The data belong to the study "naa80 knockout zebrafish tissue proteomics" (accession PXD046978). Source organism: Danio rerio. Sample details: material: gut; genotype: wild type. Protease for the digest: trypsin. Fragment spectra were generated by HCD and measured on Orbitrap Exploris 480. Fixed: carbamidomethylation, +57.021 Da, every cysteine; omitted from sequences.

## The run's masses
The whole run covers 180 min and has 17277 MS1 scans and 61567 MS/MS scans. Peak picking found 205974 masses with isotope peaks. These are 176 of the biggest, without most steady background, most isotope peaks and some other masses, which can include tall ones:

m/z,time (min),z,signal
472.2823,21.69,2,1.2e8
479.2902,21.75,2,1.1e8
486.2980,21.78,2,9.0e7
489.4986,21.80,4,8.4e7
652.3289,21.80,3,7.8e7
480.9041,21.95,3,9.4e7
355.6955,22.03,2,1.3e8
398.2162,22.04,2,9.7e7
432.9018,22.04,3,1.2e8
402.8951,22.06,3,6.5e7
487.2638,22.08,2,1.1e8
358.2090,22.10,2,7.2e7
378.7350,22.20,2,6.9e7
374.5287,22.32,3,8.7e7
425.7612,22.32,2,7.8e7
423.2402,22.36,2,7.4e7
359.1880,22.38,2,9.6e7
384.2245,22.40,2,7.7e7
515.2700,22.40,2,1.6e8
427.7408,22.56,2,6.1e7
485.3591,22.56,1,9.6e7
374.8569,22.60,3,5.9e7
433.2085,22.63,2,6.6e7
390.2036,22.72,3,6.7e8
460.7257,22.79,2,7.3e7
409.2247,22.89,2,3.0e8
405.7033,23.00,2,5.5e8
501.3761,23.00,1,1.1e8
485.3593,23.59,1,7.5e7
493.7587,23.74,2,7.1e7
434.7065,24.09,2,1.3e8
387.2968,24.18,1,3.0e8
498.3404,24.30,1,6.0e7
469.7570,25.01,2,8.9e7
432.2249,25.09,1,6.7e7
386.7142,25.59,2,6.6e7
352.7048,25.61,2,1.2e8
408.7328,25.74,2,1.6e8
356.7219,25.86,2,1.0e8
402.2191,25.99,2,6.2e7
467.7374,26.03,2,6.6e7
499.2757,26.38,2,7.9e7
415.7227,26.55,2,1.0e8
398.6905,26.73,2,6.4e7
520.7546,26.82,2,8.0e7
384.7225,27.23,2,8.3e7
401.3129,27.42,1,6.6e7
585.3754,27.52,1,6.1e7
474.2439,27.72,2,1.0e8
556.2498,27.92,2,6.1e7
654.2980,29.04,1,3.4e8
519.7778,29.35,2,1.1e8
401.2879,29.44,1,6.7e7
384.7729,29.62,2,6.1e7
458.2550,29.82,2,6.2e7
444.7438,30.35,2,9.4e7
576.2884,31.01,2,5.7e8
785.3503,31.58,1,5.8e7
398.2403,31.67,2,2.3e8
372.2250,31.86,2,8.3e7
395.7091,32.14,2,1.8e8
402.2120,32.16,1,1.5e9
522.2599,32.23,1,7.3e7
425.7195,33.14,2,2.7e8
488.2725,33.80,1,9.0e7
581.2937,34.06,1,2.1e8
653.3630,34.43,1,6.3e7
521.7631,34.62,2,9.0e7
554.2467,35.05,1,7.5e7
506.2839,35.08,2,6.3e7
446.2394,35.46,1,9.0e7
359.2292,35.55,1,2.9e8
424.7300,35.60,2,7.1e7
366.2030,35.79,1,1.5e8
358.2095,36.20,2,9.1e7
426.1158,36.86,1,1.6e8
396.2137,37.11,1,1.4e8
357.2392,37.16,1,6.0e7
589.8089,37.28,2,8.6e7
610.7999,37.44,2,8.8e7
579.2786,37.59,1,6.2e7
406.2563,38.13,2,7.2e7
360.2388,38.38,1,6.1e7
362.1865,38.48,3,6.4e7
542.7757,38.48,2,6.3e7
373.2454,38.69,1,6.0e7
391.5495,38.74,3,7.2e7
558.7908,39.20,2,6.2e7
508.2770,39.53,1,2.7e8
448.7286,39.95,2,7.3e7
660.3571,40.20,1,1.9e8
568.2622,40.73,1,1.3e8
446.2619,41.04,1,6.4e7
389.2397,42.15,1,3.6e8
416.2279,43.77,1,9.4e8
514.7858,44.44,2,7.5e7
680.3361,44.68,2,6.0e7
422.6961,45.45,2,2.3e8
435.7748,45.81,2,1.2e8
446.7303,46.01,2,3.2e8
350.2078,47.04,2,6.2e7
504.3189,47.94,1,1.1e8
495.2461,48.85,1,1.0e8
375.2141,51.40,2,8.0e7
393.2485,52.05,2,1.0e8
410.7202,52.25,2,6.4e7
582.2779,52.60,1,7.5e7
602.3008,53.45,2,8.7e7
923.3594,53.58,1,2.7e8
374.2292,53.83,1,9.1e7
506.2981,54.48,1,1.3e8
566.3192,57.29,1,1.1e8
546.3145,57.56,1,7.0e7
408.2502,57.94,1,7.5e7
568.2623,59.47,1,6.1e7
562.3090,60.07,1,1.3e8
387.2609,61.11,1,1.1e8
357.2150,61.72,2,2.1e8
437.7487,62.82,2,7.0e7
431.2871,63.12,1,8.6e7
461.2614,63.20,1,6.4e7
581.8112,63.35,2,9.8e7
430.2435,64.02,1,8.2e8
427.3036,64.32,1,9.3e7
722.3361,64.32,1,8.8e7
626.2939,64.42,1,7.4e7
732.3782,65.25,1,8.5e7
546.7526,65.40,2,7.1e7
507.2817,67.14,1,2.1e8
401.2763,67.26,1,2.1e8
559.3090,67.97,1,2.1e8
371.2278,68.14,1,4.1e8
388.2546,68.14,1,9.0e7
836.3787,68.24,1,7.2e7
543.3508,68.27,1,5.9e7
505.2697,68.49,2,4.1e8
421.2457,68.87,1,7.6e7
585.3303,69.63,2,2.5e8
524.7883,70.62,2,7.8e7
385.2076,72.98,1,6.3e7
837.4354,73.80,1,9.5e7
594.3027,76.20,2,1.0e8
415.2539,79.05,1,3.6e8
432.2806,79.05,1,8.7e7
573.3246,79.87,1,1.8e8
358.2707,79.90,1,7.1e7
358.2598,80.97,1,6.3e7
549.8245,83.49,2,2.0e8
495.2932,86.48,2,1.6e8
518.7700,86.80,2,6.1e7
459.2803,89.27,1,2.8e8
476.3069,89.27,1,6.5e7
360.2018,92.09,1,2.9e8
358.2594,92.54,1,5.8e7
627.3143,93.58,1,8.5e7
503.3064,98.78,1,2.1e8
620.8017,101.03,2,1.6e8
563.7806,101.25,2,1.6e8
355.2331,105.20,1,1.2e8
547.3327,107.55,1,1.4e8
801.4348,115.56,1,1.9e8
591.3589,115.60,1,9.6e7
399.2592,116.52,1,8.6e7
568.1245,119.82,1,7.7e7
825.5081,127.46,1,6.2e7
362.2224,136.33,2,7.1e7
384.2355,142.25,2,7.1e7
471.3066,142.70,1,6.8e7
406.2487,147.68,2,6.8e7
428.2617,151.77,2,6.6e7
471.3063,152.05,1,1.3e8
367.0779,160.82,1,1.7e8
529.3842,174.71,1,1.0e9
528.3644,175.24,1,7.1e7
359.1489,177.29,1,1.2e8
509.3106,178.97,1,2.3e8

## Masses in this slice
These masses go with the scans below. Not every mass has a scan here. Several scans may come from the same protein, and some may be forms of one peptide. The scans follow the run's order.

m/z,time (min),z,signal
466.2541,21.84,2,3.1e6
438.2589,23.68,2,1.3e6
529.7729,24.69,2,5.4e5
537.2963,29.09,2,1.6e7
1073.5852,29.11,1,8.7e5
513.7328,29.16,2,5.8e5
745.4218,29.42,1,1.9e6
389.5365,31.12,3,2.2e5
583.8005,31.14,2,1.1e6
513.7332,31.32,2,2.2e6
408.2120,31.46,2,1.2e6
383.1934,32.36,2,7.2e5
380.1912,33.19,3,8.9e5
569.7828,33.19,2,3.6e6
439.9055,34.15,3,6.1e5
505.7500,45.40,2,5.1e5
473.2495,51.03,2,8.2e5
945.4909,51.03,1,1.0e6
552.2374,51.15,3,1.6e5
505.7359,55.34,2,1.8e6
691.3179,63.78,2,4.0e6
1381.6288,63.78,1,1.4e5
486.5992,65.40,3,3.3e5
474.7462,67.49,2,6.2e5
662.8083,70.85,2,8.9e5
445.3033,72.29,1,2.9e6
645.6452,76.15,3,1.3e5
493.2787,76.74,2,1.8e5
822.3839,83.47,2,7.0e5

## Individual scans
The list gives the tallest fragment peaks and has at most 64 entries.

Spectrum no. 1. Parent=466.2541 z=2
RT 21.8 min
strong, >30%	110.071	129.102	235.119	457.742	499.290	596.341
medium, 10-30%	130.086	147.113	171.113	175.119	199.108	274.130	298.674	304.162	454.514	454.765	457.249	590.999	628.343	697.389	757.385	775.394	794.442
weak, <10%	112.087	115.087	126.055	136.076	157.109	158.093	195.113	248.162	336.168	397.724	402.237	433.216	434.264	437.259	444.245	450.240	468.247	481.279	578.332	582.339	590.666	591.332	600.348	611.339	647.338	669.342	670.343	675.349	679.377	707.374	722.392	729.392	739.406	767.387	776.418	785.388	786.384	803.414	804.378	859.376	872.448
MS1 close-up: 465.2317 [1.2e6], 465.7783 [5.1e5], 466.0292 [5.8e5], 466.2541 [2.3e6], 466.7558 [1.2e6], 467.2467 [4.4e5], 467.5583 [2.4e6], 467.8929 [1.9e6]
Best match: HPTPPPGTK - almost certain
Protein: DNA topoisomerase I (top1a, Q1ED17)
Ions assigned: immonium H 110.071 | y1-H2O 129.102 | y1-NH3 130.086 | y1 147.113 | internal PT-CO 171.113 | internal PP 195.113 | internal PT 199.108 | b2 235.119 | y2 248.162 | y6 2+ 298.674 | b3 336.168 | y8 2+ 397.724 | y4 402.237 | b4 433.216 | prec-H2O 2+ 457.249 | prec-NH3 2+ 457.742 | y5-H2O 481.279 | y5 499.290 | y6-H2O 578.332 | y6 596.341 | y7-H2O 679.377 | y7 697.389 | b8-H2O 767.387 | b8 785.388 | y8 794.442

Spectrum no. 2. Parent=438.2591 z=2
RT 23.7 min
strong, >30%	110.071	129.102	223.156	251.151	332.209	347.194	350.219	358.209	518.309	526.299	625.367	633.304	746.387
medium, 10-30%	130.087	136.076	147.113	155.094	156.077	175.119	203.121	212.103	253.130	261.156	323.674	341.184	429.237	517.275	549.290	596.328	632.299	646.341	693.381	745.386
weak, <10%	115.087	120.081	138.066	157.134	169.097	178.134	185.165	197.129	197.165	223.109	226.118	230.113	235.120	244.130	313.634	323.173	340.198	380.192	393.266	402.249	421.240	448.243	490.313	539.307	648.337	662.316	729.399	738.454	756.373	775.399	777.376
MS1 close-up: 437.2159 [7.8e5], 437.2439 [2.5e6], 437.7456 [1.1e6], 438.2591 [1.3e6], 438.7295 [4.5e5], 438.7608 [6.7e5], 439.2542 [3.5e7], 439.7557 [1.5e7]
Best match: HLVPAPNK - almost certain
Protein: Tripeptidyl-peptidase 2 (tpp2, R4GDQ0)
Ions assigned: immonium H 110.071 | y1-H2O 129.102 | y1-NH3 130.087 | y1 147.113 | internal PA 169.097 | internal VP 197.129 | internal PN 212.103 | a2 223.156 | y2-NH3 244.130 | b2 251.151 | y2 261.156 | b3-H2O 332.209 | y3-H2O 340.198 | y3-NH3 341.184 | b3 350.219 | y3 358.209 | internal PAPN 380.192 | a5 490.313 | b5 518.309 | y5 526.299 | y6 625.367 | b7 729.399 | y7 738.454

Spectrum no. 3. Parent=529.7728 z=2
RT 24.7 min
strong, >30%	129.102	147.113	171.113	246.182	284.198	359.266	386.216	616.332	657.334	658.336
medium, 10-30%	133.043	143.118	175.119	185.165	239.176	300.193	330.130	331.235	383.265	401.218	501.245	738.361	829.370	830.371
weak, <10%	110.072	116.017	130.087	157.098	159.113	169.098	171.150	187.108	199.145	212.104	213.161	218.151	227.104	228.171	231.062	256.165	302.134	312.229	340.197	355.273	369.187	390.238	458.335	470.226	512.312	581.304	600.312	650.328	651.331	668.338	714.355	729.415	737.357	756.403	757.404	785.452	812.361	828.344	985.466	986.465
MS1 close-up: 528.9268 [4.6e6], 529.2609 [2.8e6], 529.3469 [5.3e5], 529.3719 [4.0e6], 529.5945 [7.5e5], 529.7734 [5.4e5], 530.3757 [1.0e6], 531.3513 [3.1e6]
Best match: DDVIPEKDK - more likely than not
Protein: Solute carrier family 4 member 4a isoform X1 (slc4a4a, A0AC58JKC2), if the peptide is right
Ions assigned: y1-H2O 129.102 | y1-NH3 130.087 | y1 147.113 | b2 231.062 | a3 302.134 | b3 330.130 | y3 390.238 | y5 616.332 | y6 729.415

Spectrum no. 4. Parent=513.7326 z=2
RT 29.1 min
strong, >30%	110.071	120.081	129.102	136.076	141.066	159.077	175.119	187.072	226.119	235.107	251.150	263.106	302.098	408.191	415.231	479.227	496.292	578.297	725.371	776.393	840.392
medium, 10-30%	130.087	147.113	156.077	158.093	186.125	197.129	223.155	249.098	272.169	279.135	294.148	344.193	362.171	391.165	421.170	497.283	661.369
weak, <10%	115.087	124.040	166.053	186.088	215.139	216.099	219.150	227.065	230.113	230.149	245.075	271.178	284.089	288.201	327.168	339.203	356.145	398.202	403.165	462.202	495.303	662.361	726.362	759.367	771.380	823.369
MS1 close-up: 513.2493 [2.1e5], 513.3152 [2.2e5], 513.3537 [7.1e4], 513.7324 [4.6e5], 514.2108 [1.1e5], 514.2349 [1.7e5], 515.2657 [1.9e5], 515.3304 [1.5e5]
Best match: GEDFVANM(ox)K - almost certain
Protein: Malate dehydrogenase (mdh2, Q7T334)
Ions assigned: immonium F 120.081 | y1-H2O 129.102 | y1-NH3 130.087 | y1 147.113 | internal AN-CO 158.093 | a2 159.077 | internal AN 186.088 | b2 187.072 | internal ED-H2O 227.065 | y2-CH4SO 230.149 | internal ED 245.075 | b3-H2O 284.089 | y2 294.148 | b3 302.098 | y3-CH4SO 344.193 | internal DFV 362.171 | y3-NH3 391.165 | y3 408.191 | y4-CH4SO 415.231 | y4-NH3 462.202 | y4 479.227 | y5 578.297 | y6-CH4SO 661.369 | y6 725.371 | y7-CH4SO 776.393 | y7-NH3 823.369 | y7 840.392

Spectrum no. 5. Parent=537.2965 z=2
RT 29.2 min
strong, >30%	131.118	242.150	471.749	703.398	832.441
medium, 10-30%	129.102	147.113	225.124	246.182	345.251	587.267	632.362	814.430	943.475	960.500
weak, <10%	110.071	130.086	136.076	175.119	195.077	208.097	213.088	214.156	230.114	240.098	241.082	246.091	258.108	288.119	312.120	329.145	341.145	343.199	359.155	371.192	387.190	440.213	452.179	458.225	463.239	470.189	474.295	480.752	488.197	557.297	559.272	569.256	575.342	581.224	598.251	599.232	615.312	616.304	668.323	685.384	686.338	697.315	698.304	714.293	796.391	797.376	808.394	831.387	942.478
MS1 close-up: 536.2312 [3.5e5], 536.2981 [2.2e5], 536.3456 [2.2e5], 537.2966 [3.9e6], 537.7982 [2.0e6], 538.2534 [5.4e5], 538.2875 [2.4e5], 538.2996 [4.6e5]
Best match: IQEAGTEVVK - almost certain
Protein: Malate dehydrogenase (mdh2, Q7T334)
Ions assigned: y1-H2O 129.102 | y1-NH3 130.086 | y1 147.113 | a2 214.156 | b2-NH3 225.124 | internal AGT 230.114 | internal QE-H2O 240.098 | b2 242.150 | y2 246.182 | internal QE 258.108 | internal GTE 288.119 | internal QEA 329.145 | a3 343.199 | y3 345.251 | internal EAGT 359.155 | b3 371.192 | internal GTEV 387.190 | y9-H2O 2+ 471.749 | y4 474.295 | y9 2+ 480.752 | y5 575.342 | y6 632.362 | y7-H2O 685.384 | y7 703.398 | y8-H2O 814.430 | y8 832.441 | y9-NH3 943.475 | y9 960.500

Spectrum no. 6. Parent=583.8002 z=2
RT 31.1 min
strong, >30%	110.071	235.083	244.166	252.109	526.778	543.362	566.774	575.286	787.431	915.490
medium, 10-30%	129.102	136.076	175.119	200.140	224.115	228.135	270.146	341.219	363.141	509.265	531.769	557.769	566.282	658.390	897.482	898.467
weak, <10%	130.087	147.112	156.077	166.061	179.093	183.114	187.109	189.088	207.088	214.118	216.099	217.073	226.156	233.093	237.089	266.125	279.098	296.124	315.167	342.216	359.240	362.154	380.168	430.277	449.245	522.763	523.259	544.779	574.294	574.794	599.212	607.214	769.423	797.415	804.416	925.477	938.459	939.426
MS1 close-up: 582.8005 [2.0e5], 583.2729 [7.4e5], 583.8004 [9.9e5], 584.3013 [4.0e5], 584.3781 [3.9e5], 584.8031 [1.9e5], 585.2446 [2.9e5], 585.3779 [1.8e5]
Best match: NHQEDLAALR - almost certain
Protein: Keratin 94 (krt94, Q05AL9) (or a close relative)
Ions assigned: immonium H 110.071 | y1 175.119 | a2 224.115 | b2-NH3 235.083 | b2 252.109 | internal HQ 266.125 | y3-NH3 342.216 | y3 359.240 | b3-H2O 362.154 | b3-NH3 363.141 | b3 380.168 | y4 430.277 | y8-H2O 2+ 449.245 | y9 2+ 526.778 | y5 543.362 | prec-H2O 2+ 574.794 | prec-NH3 2+ 575.286 | b5-NH3 607.214 | y6 658.390 | y7-H2O 769.423 | y7 787.431 | y8-H2O 897.482 | y8-NH3 898.467 | y8 915.490

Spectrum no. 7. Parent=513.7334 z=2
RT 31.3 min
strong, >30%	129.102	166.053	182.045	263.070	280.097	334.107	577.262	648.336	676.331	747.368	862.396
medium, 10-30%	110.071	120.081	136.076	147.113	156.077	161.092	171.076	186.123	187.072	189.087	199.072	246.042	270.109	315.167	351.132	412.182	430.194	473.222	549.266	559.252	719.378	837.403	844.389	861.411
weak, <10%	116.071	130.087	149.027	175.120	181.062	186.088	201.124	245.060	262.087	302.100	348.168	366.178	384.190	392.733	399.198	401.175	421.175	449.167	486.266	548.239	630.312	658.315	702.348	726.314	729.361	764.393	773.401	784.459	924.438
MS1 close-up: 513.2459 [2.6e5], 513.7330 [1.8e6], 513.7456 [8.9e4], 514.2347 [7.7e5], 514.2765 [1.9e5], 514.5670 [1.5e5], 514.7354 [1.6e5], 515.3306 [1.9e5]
Best match: KGEDFVANM(ox) - almost certain
Protein: Malate dehydrogenase (mdh2, Q7T334)
Ions assigned: immonium F 120.081 | y1 166.053 | internal AN 186.088 | b2 186.123 | internal GE 187.072 | y2-H2O 262.087 | y2-NH3 263.070 | y2 280.097 | internal GED 302.100 | b3 315.167 | y3-NH3 334.107 | y3 351.132 | b4-H2O 412.182 | b4 430.194 | internal GEDF 449.167 | a5 549.266 | b5-H2O 559.252 | b5 577.262 | a6 648.336 | b6-H2O 658.315 | b6 676.331 | a7 719.378 | b7-H2O 729.361 | b7 747.368 | b8-NH3 844.389 | b8 861.411

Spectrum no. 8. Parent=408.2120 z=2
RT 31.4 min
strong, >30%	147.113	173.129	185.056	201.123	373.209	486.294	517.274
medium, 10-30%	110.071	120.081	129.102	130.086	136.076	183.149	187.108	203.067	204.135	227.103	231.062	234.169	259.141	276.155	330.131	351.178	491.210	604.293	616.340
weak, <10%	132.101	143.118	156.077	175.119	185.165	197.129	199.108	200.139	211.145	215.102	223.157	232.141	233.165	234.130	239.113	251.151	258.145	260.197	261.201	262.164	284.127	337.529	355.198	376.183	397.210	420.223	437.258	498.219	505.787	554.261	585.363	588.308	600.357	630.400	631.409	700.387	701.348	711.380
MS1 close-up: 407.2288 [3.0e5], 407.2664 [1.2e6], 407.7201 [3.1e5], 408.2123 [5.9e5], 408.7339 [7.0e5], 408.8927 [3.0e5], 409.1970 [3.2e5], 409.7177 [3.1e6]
Best match: DDVIPEK - almost certain
Protein: Solute carrier family 4 member 4a isoform X1 (slc4a4a, A0AC58JKC2)
Ions assigned: y1-H2O 129.102 | y1-NH3 130.086 | y1 147.113 | a2 203.067 | b2 231.062 | y2-H2O 258.145 | y2 276.155 | b3 330.131 | y3-H2O 355.198 | y3 373.209 | y4 486.294 | y5 585.363 | y6 700.387

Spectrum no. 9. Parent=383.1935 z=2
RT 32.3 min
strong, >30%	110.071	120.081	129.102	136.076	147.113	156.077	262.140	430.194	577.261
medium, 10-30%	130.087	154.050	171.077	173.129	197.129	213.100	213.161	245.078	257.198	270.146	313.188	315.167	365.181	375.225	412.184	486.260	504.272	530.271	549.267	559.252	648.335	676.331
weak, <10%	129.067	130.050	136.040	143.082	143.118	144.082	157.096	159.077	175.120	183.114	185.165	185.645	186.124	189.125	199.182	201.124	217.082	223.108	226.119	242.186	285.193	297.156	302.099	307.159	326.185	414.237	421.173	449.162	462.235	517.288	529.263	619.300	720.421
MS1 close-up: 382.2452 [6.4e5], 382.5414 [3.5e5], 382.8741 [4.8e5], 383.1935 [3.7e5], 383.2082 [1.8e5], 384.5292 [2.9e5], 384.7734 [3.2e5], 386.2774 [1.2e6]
Compared with scan 7, the neutral mass is about 261.08 Da lighter. The peaks in common include scan 7's b2, b3, b4, b5 and b6.
Best match: KGEDFVA - highly likely
Protein: Malate dehydrogenase (mdh2, Q7T334)
Ions assigned: immonium F 120.081 | b2 186.124 | y2 189.125 | b3-H2O 297.156 | internal GED 302.099 | b3 315.167 | b4-H2O 412.184 | b4 430.194 | a5 549.267 | b5-H2O 559.252 | b5 577.261 | a6 648.335 | b6 676.331

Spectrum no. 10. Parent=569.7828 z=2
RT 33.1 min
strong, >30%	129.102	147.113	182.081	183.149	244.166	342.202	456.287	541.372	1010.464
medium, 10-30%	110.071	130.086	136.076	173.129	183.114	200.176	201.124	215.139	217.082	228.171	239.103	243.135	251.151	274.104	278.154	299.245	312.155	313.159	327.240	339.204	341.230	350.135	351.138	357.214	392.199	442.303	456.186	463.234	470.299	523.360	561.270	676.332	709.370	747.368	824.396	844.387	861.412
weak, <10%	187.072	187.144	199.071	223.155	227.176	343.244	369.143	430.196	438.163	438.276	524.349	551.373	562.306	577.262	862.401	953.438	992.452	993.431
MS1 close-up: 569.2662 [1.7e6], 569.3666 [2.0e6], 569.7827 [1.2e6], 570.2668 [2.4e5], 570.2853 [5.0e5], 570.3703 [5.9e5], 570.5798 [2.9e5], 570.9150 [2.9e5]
Against scan 9, the neutral mass is about 373.18 Da heavier. The peaks in common include that scan's b4, b5 and b6. Shifted by that mass: that scan's y2 to 562.306 (y5 here).
Best match: KGEDFVANMK - almost certain
Protein: Malate dehydrogenase (mdh2, Q7T334)
Ions assigned: y1-H2O 129.102 | y1-NH3 130.086 | y1 147.113 | y2 278.154 | y3 392.199 | b4 430.196 | y4 463.234 | prec-NH3 2+ 561.270 | y5 562.306 | b5 577.262 | b6 676.332 | y6 709.370 | b7 747.368 | y7 824.396 | b8-NH3 844.387 | b8 861.412 | y8 953.438 | b9 992.452 | y9-NH3 993.431 | y9 1010.464

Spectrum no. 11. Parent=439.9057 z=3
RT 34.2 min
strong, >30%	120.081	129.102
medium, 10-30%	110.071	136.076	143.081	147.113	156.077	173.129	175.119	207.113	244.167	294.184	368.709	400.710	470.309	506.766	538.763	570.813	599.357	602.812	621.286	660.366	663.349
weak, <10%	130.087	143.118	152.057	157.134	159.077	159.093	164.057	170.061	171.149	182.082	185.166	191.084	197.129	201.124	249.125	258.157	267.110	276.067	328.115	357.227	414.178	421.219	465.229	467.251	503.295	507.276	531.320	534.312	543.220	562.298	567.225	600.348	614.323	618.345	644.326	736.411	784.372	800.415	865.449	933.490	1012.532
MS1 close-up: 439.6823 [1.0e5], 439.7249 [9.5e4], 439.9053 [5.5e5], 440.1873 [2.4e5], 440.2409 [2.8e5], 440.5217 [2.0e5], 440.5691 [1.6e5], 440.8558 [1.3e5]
Best match: IKFEHELVM(ox)R - almost certain
Protein: Keratin 94 (krt94, Q05AL9) (or a close relative)
Ions assigned: immonium H 110.071 | immonium F 120.081 | y1 175.119 | y2-CH4SO 258.157 | y3-CH4SO 357.227 | y6-CH4SO 2+ 368.709 | y6 2+ 400.710 | internal FEH 414.178 | y3 421.219 | y7 2+ 465.229 | y4-CH4SO 470.309 | y8-CH4SO 2+ 506.766 | y4 534.312 | y8 2+ 538.763 | internal FEHE 543.220 | y9-CH4SO 2+ 570.813 | y9 2+ 602.812 | y5 663.349 | y6-CH4SO 736.411 | y6 800.415 | y7-CH4SO 865.449

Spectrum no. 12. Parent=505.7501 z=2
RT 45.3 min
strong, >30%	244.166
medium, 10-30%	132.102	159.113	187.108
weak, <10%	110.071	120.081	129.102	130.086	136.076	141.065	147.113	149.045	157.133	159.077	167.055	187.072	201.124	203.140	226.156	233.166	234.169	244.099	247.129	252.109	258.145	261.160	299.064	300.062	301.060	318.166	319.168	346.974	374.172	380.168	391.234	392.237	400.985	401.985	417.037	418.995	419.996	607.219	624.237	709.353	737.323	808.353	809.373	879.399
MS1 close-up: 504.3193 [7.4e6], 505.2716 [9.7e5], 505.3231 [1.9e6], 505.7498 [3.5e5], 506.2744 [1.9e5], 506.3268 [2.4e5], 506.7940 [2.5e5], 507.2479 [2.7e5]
Relative to scan 6, the neutral mass is about 156.10 Da lighter. The peaks in common include scan 6's b2 and b3. Shifted by that mass: scan 6's y3 to 203.140 (y2 here).
Best match: NHQEDLAAL - highly likely
Protein: Keratin 94 (krt94, Q05AL9) (or a close relative)
Ions assigned: immonium H 110.071 | y1 132.102 | y2 203.140 | b2 252.109 | b3 380.168 | b5 624.237 | b6 737.323 | b7 808.353 | b8 879.399

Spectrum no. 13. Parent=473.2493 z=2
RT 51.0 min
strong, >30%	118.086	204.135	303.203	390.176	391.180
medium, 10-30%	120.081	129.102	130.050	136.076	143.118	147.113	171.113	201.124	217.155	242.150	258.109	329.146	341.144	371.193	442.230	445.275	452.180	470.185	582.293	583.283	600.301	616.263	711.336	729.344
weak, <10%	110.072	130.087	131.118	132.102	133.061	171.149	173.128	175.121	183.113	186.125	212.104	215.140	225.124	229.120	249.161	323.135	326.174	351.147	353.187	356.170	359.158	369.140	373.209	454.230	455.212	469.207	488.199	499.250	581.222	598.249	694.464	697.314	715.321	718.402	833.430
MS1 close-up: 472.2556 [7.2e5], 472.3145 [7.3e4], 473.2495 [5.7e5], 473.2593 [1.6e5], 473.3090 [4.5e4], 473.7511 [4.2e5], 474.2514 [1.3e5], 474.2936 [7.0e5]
Relative to scan 5, the neutral mass is about 128.09 Da lighter. Recurring here: scan 5's b2 and b3. Moved by the same mass: scan 5's y2 to 118.086 (y1 here), y3 to 217.155 (y2 here).
Best match: IQEAGTEVV - almost certain
Protein: Malate dehydrogenase (mdh2, Q7T334)
Ions assigned: y1 118.086 | y2 217.155 | b2-NH3 225.124 | b2 242.150 | internal EAG 258.109 | internal QEA 329.146 | internal EAGT 359.158 | b3 371.193 | b4 442.230 | b5 499.250 | b6-H2O 582.293 | b6 600.301 | b7-H2O 711.336 | b7 729.344

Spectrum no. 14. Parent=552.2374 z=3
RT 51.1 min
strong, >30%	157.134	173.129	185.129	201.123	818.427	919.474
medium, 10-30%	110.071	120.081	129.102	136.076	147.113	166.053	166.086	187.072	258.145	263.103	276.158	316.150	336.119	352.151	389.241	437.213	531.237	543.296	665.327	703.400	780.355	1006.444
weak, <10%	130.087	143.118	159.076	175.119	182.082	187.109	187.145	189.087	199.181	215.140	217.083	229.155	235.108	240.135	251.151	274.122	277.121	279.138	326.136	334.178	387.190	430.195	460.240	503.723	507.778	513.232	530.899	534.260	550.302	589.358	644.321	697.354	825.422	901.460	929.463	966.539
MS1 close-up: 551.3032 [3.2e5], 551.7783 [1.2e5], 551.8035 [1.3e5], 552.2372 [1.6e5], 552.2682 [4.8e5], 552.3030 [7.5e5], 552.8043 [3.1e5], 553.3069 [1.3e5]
Best match: M(ox)EDKEPEDDLFDR - more likely than not
Protein: DNA topoisomerase I (top1a, Q1ED17), if the peptide is right
Ions assigned: immonium F 120.081 | y1 175.119 | y3 437.213 | y8 2+ 503.723 | prec-CH4SO 3+ 530.899 | y4 550.302 | y5 665.327 | y6 780.355 | y8 1006.444

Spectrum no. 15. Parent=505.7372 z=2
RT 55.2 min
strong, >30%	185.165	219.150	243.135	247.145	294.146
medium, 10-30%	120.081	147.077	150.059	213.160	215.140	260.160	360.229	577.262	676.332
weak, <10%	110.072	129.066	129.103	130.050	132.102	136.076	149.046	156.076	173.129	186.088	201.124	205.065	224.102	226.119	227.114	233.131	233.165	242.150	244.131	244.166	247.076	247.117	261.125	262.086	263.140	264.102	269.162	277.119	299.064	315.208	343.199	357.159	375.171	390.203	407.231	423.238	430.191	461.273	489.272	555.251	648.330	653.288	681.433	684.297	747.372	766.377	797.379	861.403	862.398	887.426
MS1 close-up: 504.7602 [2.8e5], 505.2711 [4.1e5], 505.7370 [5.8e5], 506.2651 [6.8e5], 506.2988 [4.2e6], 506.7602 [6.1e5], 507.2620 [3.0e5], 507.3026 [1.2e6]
Compared with scan 7, the neutral mass is about 15.99 Da lighter. Recurring here: that scan's b4, b5, b6 and b7. Moved by the same mass: that scan's y1 to 150.059, y2 to 264.102.
Best match: KGEDFVANM - more likely than not
Protein: Malate dehydrogenase (mdh2, Q7T334), if the peptide is right
Ions assigned: immonium F 120.081 | y1 150.059 | y2-NH3 247.076 | y2 264.102 | b4 430.191 | b5 577.262 | b6 676.332 | b7 747.372

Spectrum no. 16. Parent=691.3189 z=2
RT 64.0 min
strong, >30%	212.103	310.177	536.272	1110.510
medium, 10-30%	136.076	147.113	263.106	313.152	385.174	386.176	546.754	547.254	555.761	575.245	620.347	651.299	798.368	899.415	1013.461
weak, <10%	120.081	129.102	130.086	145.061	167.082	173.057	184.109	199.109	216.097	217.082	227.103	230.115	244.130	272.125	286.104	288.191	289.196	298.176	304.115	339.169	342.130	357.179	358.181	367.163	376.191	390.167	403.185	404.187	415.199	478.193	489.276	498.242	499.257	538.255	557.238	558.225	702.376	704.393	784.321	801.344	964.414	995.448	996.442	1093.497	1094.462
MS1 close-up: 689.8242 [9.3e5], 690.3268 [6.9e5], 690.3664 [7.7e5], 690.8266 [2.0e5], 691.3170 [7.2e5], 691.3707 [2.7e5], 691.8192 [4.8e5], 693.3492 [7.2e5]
Best match: GDVPNTFDPEYK - almost certain
Protein: Cytochrome c oxidase subunit 4 (cox4i1, Q6TNV0)
Ions assigned: immonium F 120.081 | y1-H2O 129.102 | y1-NH3 130.086 | immonium Y 136.076 | a2 145.061 | y1 147.113 | b2 173.057 | internal PN-CO 184.109 | internal PE-CO 199.109 | internal PN 212.103 | internal NT 216.097 | internal PE 227.103 | a3 244.130 | b3 272.125 | y2 310.177 | internal PNT 313.152 | internal DPE 342.130 | internal PEY 390.167 | internal NTFD 478.193 | y4 536.272 | y9-H2O 2+ 546.754 | y9-NH3 2+ 547.254 | y9 2+ 555.761 | internal PNTFD 575.245 | y5 651.299 | y6 798.368 | y7 899.415 | y8-H2O 995.448 | y8-NH3 996.442 | y8 1013.461 | y9-NH3 1093.497 | y9 1110.510

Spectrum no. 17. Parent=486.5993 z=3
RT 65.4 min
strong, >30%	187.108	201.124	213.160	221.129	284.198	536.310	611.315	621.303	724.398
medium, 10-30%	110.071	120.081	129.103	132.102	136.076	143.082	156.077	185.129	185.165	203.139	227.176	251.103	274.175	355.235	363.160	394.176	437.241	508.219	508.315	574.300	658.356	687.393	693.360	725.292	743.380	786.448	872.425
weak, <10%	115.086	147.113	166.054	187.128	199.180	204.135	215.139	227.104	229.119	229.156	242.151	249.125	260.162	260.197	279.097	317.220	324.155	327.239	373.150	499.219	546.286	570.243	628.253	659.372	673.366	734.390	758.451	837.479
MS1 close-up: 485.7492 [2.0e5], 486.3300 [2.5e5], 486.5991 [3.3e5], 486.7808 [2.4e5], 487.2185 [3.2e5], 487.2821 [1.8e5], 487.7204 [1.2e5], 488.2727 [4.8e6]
Best match: IRPEDIIINCSK - almost certain
Protein: DNA topoisomerase I (top1a, Q1ED17)
Ions assigned: y1-H2O 129.103 | y1 147.113 | y3 394.176 | y4 508.219 | b5 611.315 | y5 621.303 | b6 724.398 | y6 734.390 | b7 837.479

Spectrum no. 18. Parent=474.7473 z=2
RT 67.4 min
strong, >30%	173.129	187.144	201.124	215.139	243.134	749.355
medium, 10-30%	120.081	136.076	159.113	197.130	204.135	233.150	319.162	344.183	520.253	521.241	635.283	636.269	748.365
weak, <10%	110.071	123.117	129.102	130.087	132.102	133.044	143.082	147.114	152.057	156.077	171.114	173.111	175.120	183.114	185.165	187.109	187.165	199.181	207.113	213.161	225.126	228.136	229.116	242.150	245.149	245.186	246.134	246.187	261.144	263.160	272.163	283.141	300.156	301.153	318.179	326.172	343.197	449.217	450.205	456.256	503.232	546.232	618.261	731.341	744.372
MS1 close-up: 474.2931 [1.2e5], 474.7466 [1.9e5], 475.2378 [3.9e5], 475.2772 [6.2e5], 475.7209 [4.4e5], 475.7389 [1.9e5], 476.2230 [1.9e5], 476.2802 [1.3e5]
Best match: SLLDAMNGK - almost certain
Protein: Malate dehydrogenase (mdh2, Q7T334)
Ions assigned: y1-H2O 129.102 | y1-NH3 130.087 | y1 147.114 | a2 173.129 | b2-H2O 183.114 | y2-NH3 187.109 | b2 201.124 | y2 204.135 | internal LDA 300.156 | y3-NH3 301.153 | y3 318.179 | y4 449.217 | y5-NH3 503.232 | y5 520.253 | y6-NH3 618.261 | y6 635.283 | y7-NH3 731.341 | y7 748.365

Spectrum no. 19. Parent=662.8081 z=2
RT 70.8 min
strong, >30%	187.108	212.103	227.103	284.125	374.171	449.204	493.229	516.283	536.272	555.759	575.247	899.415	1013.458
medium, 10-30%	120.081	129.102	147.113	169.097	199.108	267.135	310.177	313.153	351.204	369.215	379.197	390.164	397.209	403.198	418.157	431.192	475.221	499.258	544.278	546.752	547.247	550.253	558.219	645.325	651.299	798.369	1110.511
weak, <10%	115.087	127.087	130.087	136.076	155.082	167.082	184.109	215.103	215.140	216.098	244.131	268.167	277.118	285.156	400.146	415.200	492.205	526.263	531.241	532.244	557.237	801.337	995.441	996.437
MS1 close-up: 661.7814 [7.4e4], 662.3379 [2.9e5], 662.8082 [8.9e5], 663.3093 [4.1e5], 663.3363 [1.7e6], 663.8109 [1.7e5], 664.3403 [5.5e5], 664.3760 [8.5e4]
Relative to scan 16, this peptide measures about 57.02 Da lighter. The peaks in common include that scan's y2, y4, y5, y6, y7, y8, y9 and y9 2+. Shifted by that mass: scan 16's b3 to 215.103 (b2 here).
Best match: DVPNTFDPEYK - almost certain
Protein: Cytochrome c oxidase subunit 4 (cox4i1, Q6TNV0)
Ions assigned: immonium F 120.081 | y1-H2O 129.102 | y1-NH3 130.087 | immonium Y 136.076 | y1 147.113 | a2 187.108 | b2 215.103 | y2 310.177 | internal PNT 313.153 | internal PEY 390.164 | y4 536.272 | y9-H2O 2+ 546.752 | y9-NH3 2+ 547.247 | y9 2+ 555.759 | internal PNTFD 575.247 | y5 651.299 | y6 798.369 | y7 899.415 | y8-H2O 995.441 | y8-NH3 996.437 | y8 1013.458 | y9 1110.511

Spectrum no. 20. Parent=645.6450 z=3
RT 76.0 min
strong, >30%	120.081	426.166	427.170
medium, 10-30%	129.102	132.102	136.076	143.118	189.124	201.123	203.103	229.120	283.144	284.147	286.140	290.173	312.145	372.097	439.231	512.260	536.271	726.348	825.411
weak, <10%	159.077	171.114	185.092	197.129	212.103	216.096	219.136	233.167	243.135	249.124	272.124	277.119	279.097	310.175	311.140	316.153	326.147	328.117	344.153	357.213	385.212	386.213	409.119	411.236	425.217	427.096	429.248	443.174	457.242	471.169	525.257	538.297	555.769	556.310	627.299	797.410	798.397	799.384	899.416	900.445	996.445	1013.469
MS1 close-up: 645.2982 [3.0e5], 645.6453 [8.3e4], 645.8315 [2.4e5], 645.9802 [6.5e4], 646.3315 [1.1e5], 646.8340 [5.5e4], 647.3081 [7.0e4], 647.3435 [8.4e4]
Against scan 16, this peptide measures about 553.29 Da heavier. The peaks in common include scan 16's y2, y4, y7, y8 and y9 2+. Shifted by that mass: that scan's b2 to 726.348 (b6 here), b3 to 825.411 (b7 here).
Best match: KYVYGDVPNTFDPEYK - highly likely
Protein: Cytochrome c oxidase subunit 4 (cox4i1, Q6TNV0)
Ions assigned: immonium F 120.081 | y1-H2O 129.102 | immonium Y 136.076 | internal GDV 272.124 | y2 310.175 | y5 2+ 326.147 | y4 536.271 | y9 2+ 555.769 | b6 726.348 | b7 825.411 | y7 899.416 | y8-NH3 996.445 | y8 1013.469

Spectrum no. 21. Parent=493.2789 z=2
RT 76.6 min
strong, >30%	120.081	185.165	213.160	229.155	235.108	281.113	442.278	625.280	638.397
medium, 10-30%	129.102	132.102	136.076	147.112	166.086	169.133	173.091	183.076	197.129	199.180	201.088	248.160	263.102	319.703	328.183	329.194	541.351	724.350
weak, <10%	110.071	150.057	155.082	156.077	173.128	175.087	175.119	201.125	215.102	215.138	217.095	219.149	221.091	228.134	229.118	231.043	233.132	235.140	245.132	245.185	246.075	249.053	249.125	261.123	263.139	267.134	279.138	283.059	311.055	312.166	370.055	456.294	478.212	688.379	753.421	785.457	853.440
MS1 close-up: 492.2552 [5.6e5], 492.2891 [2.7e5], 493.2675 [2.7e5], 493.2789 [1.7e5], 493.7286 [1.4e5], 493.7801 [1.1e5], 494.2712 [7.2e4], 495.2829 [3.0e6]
Best match: EAFPVLPGR - almost certain
Protein: Tripeptidyl-peptidase 2 (tpp2, R4GDQ0)
Ions assigned: immonium F 120.081 | a2 173.091 | y1 175.119 | b2-H2O 183.076 | b2 201.088 | y3-NH3 312.166 | y6 2+ 319.703 | y3 329.194 | y4 442.278 | y5 541.351 | y6 638.397

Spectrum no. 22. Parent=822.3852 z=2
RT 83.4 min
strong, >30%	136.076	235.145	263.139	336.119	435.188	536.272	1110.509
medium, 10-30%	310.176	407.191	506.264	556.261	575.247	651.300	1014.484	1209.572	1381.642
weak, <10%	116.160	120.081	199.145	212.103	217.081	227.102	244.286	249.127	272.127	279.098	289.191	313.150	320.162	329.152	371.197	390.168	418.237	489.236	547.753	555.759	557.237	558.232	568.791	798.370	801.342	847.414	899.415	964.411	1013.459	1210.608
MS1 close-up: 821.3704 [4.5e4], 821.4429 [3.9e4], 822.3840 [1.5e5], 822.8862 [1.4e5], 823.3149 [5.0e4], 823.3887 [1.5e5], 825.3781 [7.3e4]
Relative to scan 16, this peptide measures about 262.13 Da heavier. Recurring here: that scan's y2, y4, y5, y6, y7, y8, y9 and y9 2+. Moved by the same mass: scan 16's b2 to 435.188 (b4 here).
Best match: VYGDVPNTFDPEYK - almost certain
Protein: Cytochrome c oxidase subunit 4 (cox4i1, Q6TNV0)
Ions assigned: immonium F 120.081 | immonium Y 136.076 | internal PN 212.103 | internal PE 227.102 | a2 235.145 | b2 263.139 | y2 310.176 | internal PNT 313.150 | b3 320.162 | internal YGD 336.119 | internal PEY 390.168 | a4 407.191 | b4 435.188 | y4 536.272 | y9 2+ 555.759 | y9 2+ iso1 556.261 | internal PNTFD 575.247 | y5 651.300 | y6 798.370 | y7 899.415 | y8 1013.459 | y9 1110.509 | y10 1209.572

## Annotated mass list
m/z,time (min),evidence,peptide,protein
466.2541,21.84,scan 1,HPTPPPGTK,top1a
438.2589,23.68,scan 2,HLVPAPNK,tpp2
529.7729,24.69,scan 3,DDVIPEKDK (uncertain),"slc4a4a, if the peptide is right"
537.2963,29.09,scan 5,IQEAGTEVVK,mdh2
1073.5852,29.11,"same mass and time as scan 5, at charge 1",IQEAGTEVVK,mdh2
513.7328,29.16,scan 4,GEDFVANM(ox)K,mdh2
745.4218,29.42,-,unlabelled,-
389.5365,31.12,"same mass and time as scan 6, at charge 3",NHQEDLAALR,krt94 (or a close relative)
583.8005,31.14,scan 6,NHQEDLAALR,krt94 (or a close relative)
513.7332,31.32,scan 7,KGEDFVANM(ox),mdh2
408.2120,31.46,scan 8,DDVIPEK,slc4a4a
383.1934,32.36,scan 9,KGEDFVA,mdh2
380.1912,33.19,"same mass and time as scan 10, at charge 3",KGEDFVANMK,mdh2
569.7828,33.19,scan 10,KGEDFVANMK,mdh2
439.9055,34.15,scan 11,IKFEHELVM(ox)R,krt94 (or a close relative)
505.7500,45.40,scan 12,NHQEDLAAL,krt94 (or a close relative)
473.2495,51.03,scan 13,IQEAGTEVV,mdh2
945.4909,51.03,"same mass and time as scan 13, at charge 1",IQEAGTEVV,mdh2
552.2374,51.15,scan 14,M(ox)EDKEPEDDLFDR (uncertain),"top1a, if the peptide is right"
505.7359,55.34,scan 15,KGEDFVANM (uncertain),"mdh2, if the peptide is right"
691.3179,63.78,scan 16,GDVPNTFDPEYK,cox4i1
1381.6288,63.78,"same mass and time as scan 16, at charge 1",GDVPNTFDPEYK,cox4i1
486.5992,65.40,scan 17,IRPEDIIINCSK,top1a
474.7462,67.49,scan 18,SLLDAMNGK,mdh2
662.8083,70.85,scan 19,DVPNTFDPEYK,cox4i1
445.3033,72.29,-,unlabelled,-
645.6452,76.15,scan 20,KYVYGDVPNTFDPEYK,cox4i1
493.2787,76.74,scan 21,EAFPVLPGR,tpp2
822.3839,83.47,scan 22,VYGDVPNTFDPEYK,cox4i1

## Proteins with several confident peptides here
- Scans 1 and 17: 2 peptides of DNA topoisomerase I (top1a, Q1ED17). These scans cover residues 370-381 and 385-393 of its 758 residues. Scan 14 may belong here too.
- Scans 2 and 21: 2 peptides of Tripeptidyl-peptidase 2 (tpp2, R4GDQ0). These scans cover residues 721-729 and 1007-1014 of its 1263 residues.
- Scans 4, 5, 7, 9, 10, 13 and 18: 7 peptides of Malate dehydrogenase (mdh2, Q7T334). These scans cover residues 229-238, 260-268 and 328-337 of its 337 residues. Scan 15 may belong here too.
- Scans 6, 11 and 12: 3 peptides of Keratin 94 (krt94, Q05AL9). These scans cover residues 183-192 and 233-242 of its 431 residues.
- Scans 16, 19, 20 and 22: 4 peptides of Cytochrome c oxidase subunit 4 (cox4i1, Q6TNV0). These scans cover residues 123-138 of its 169 residues.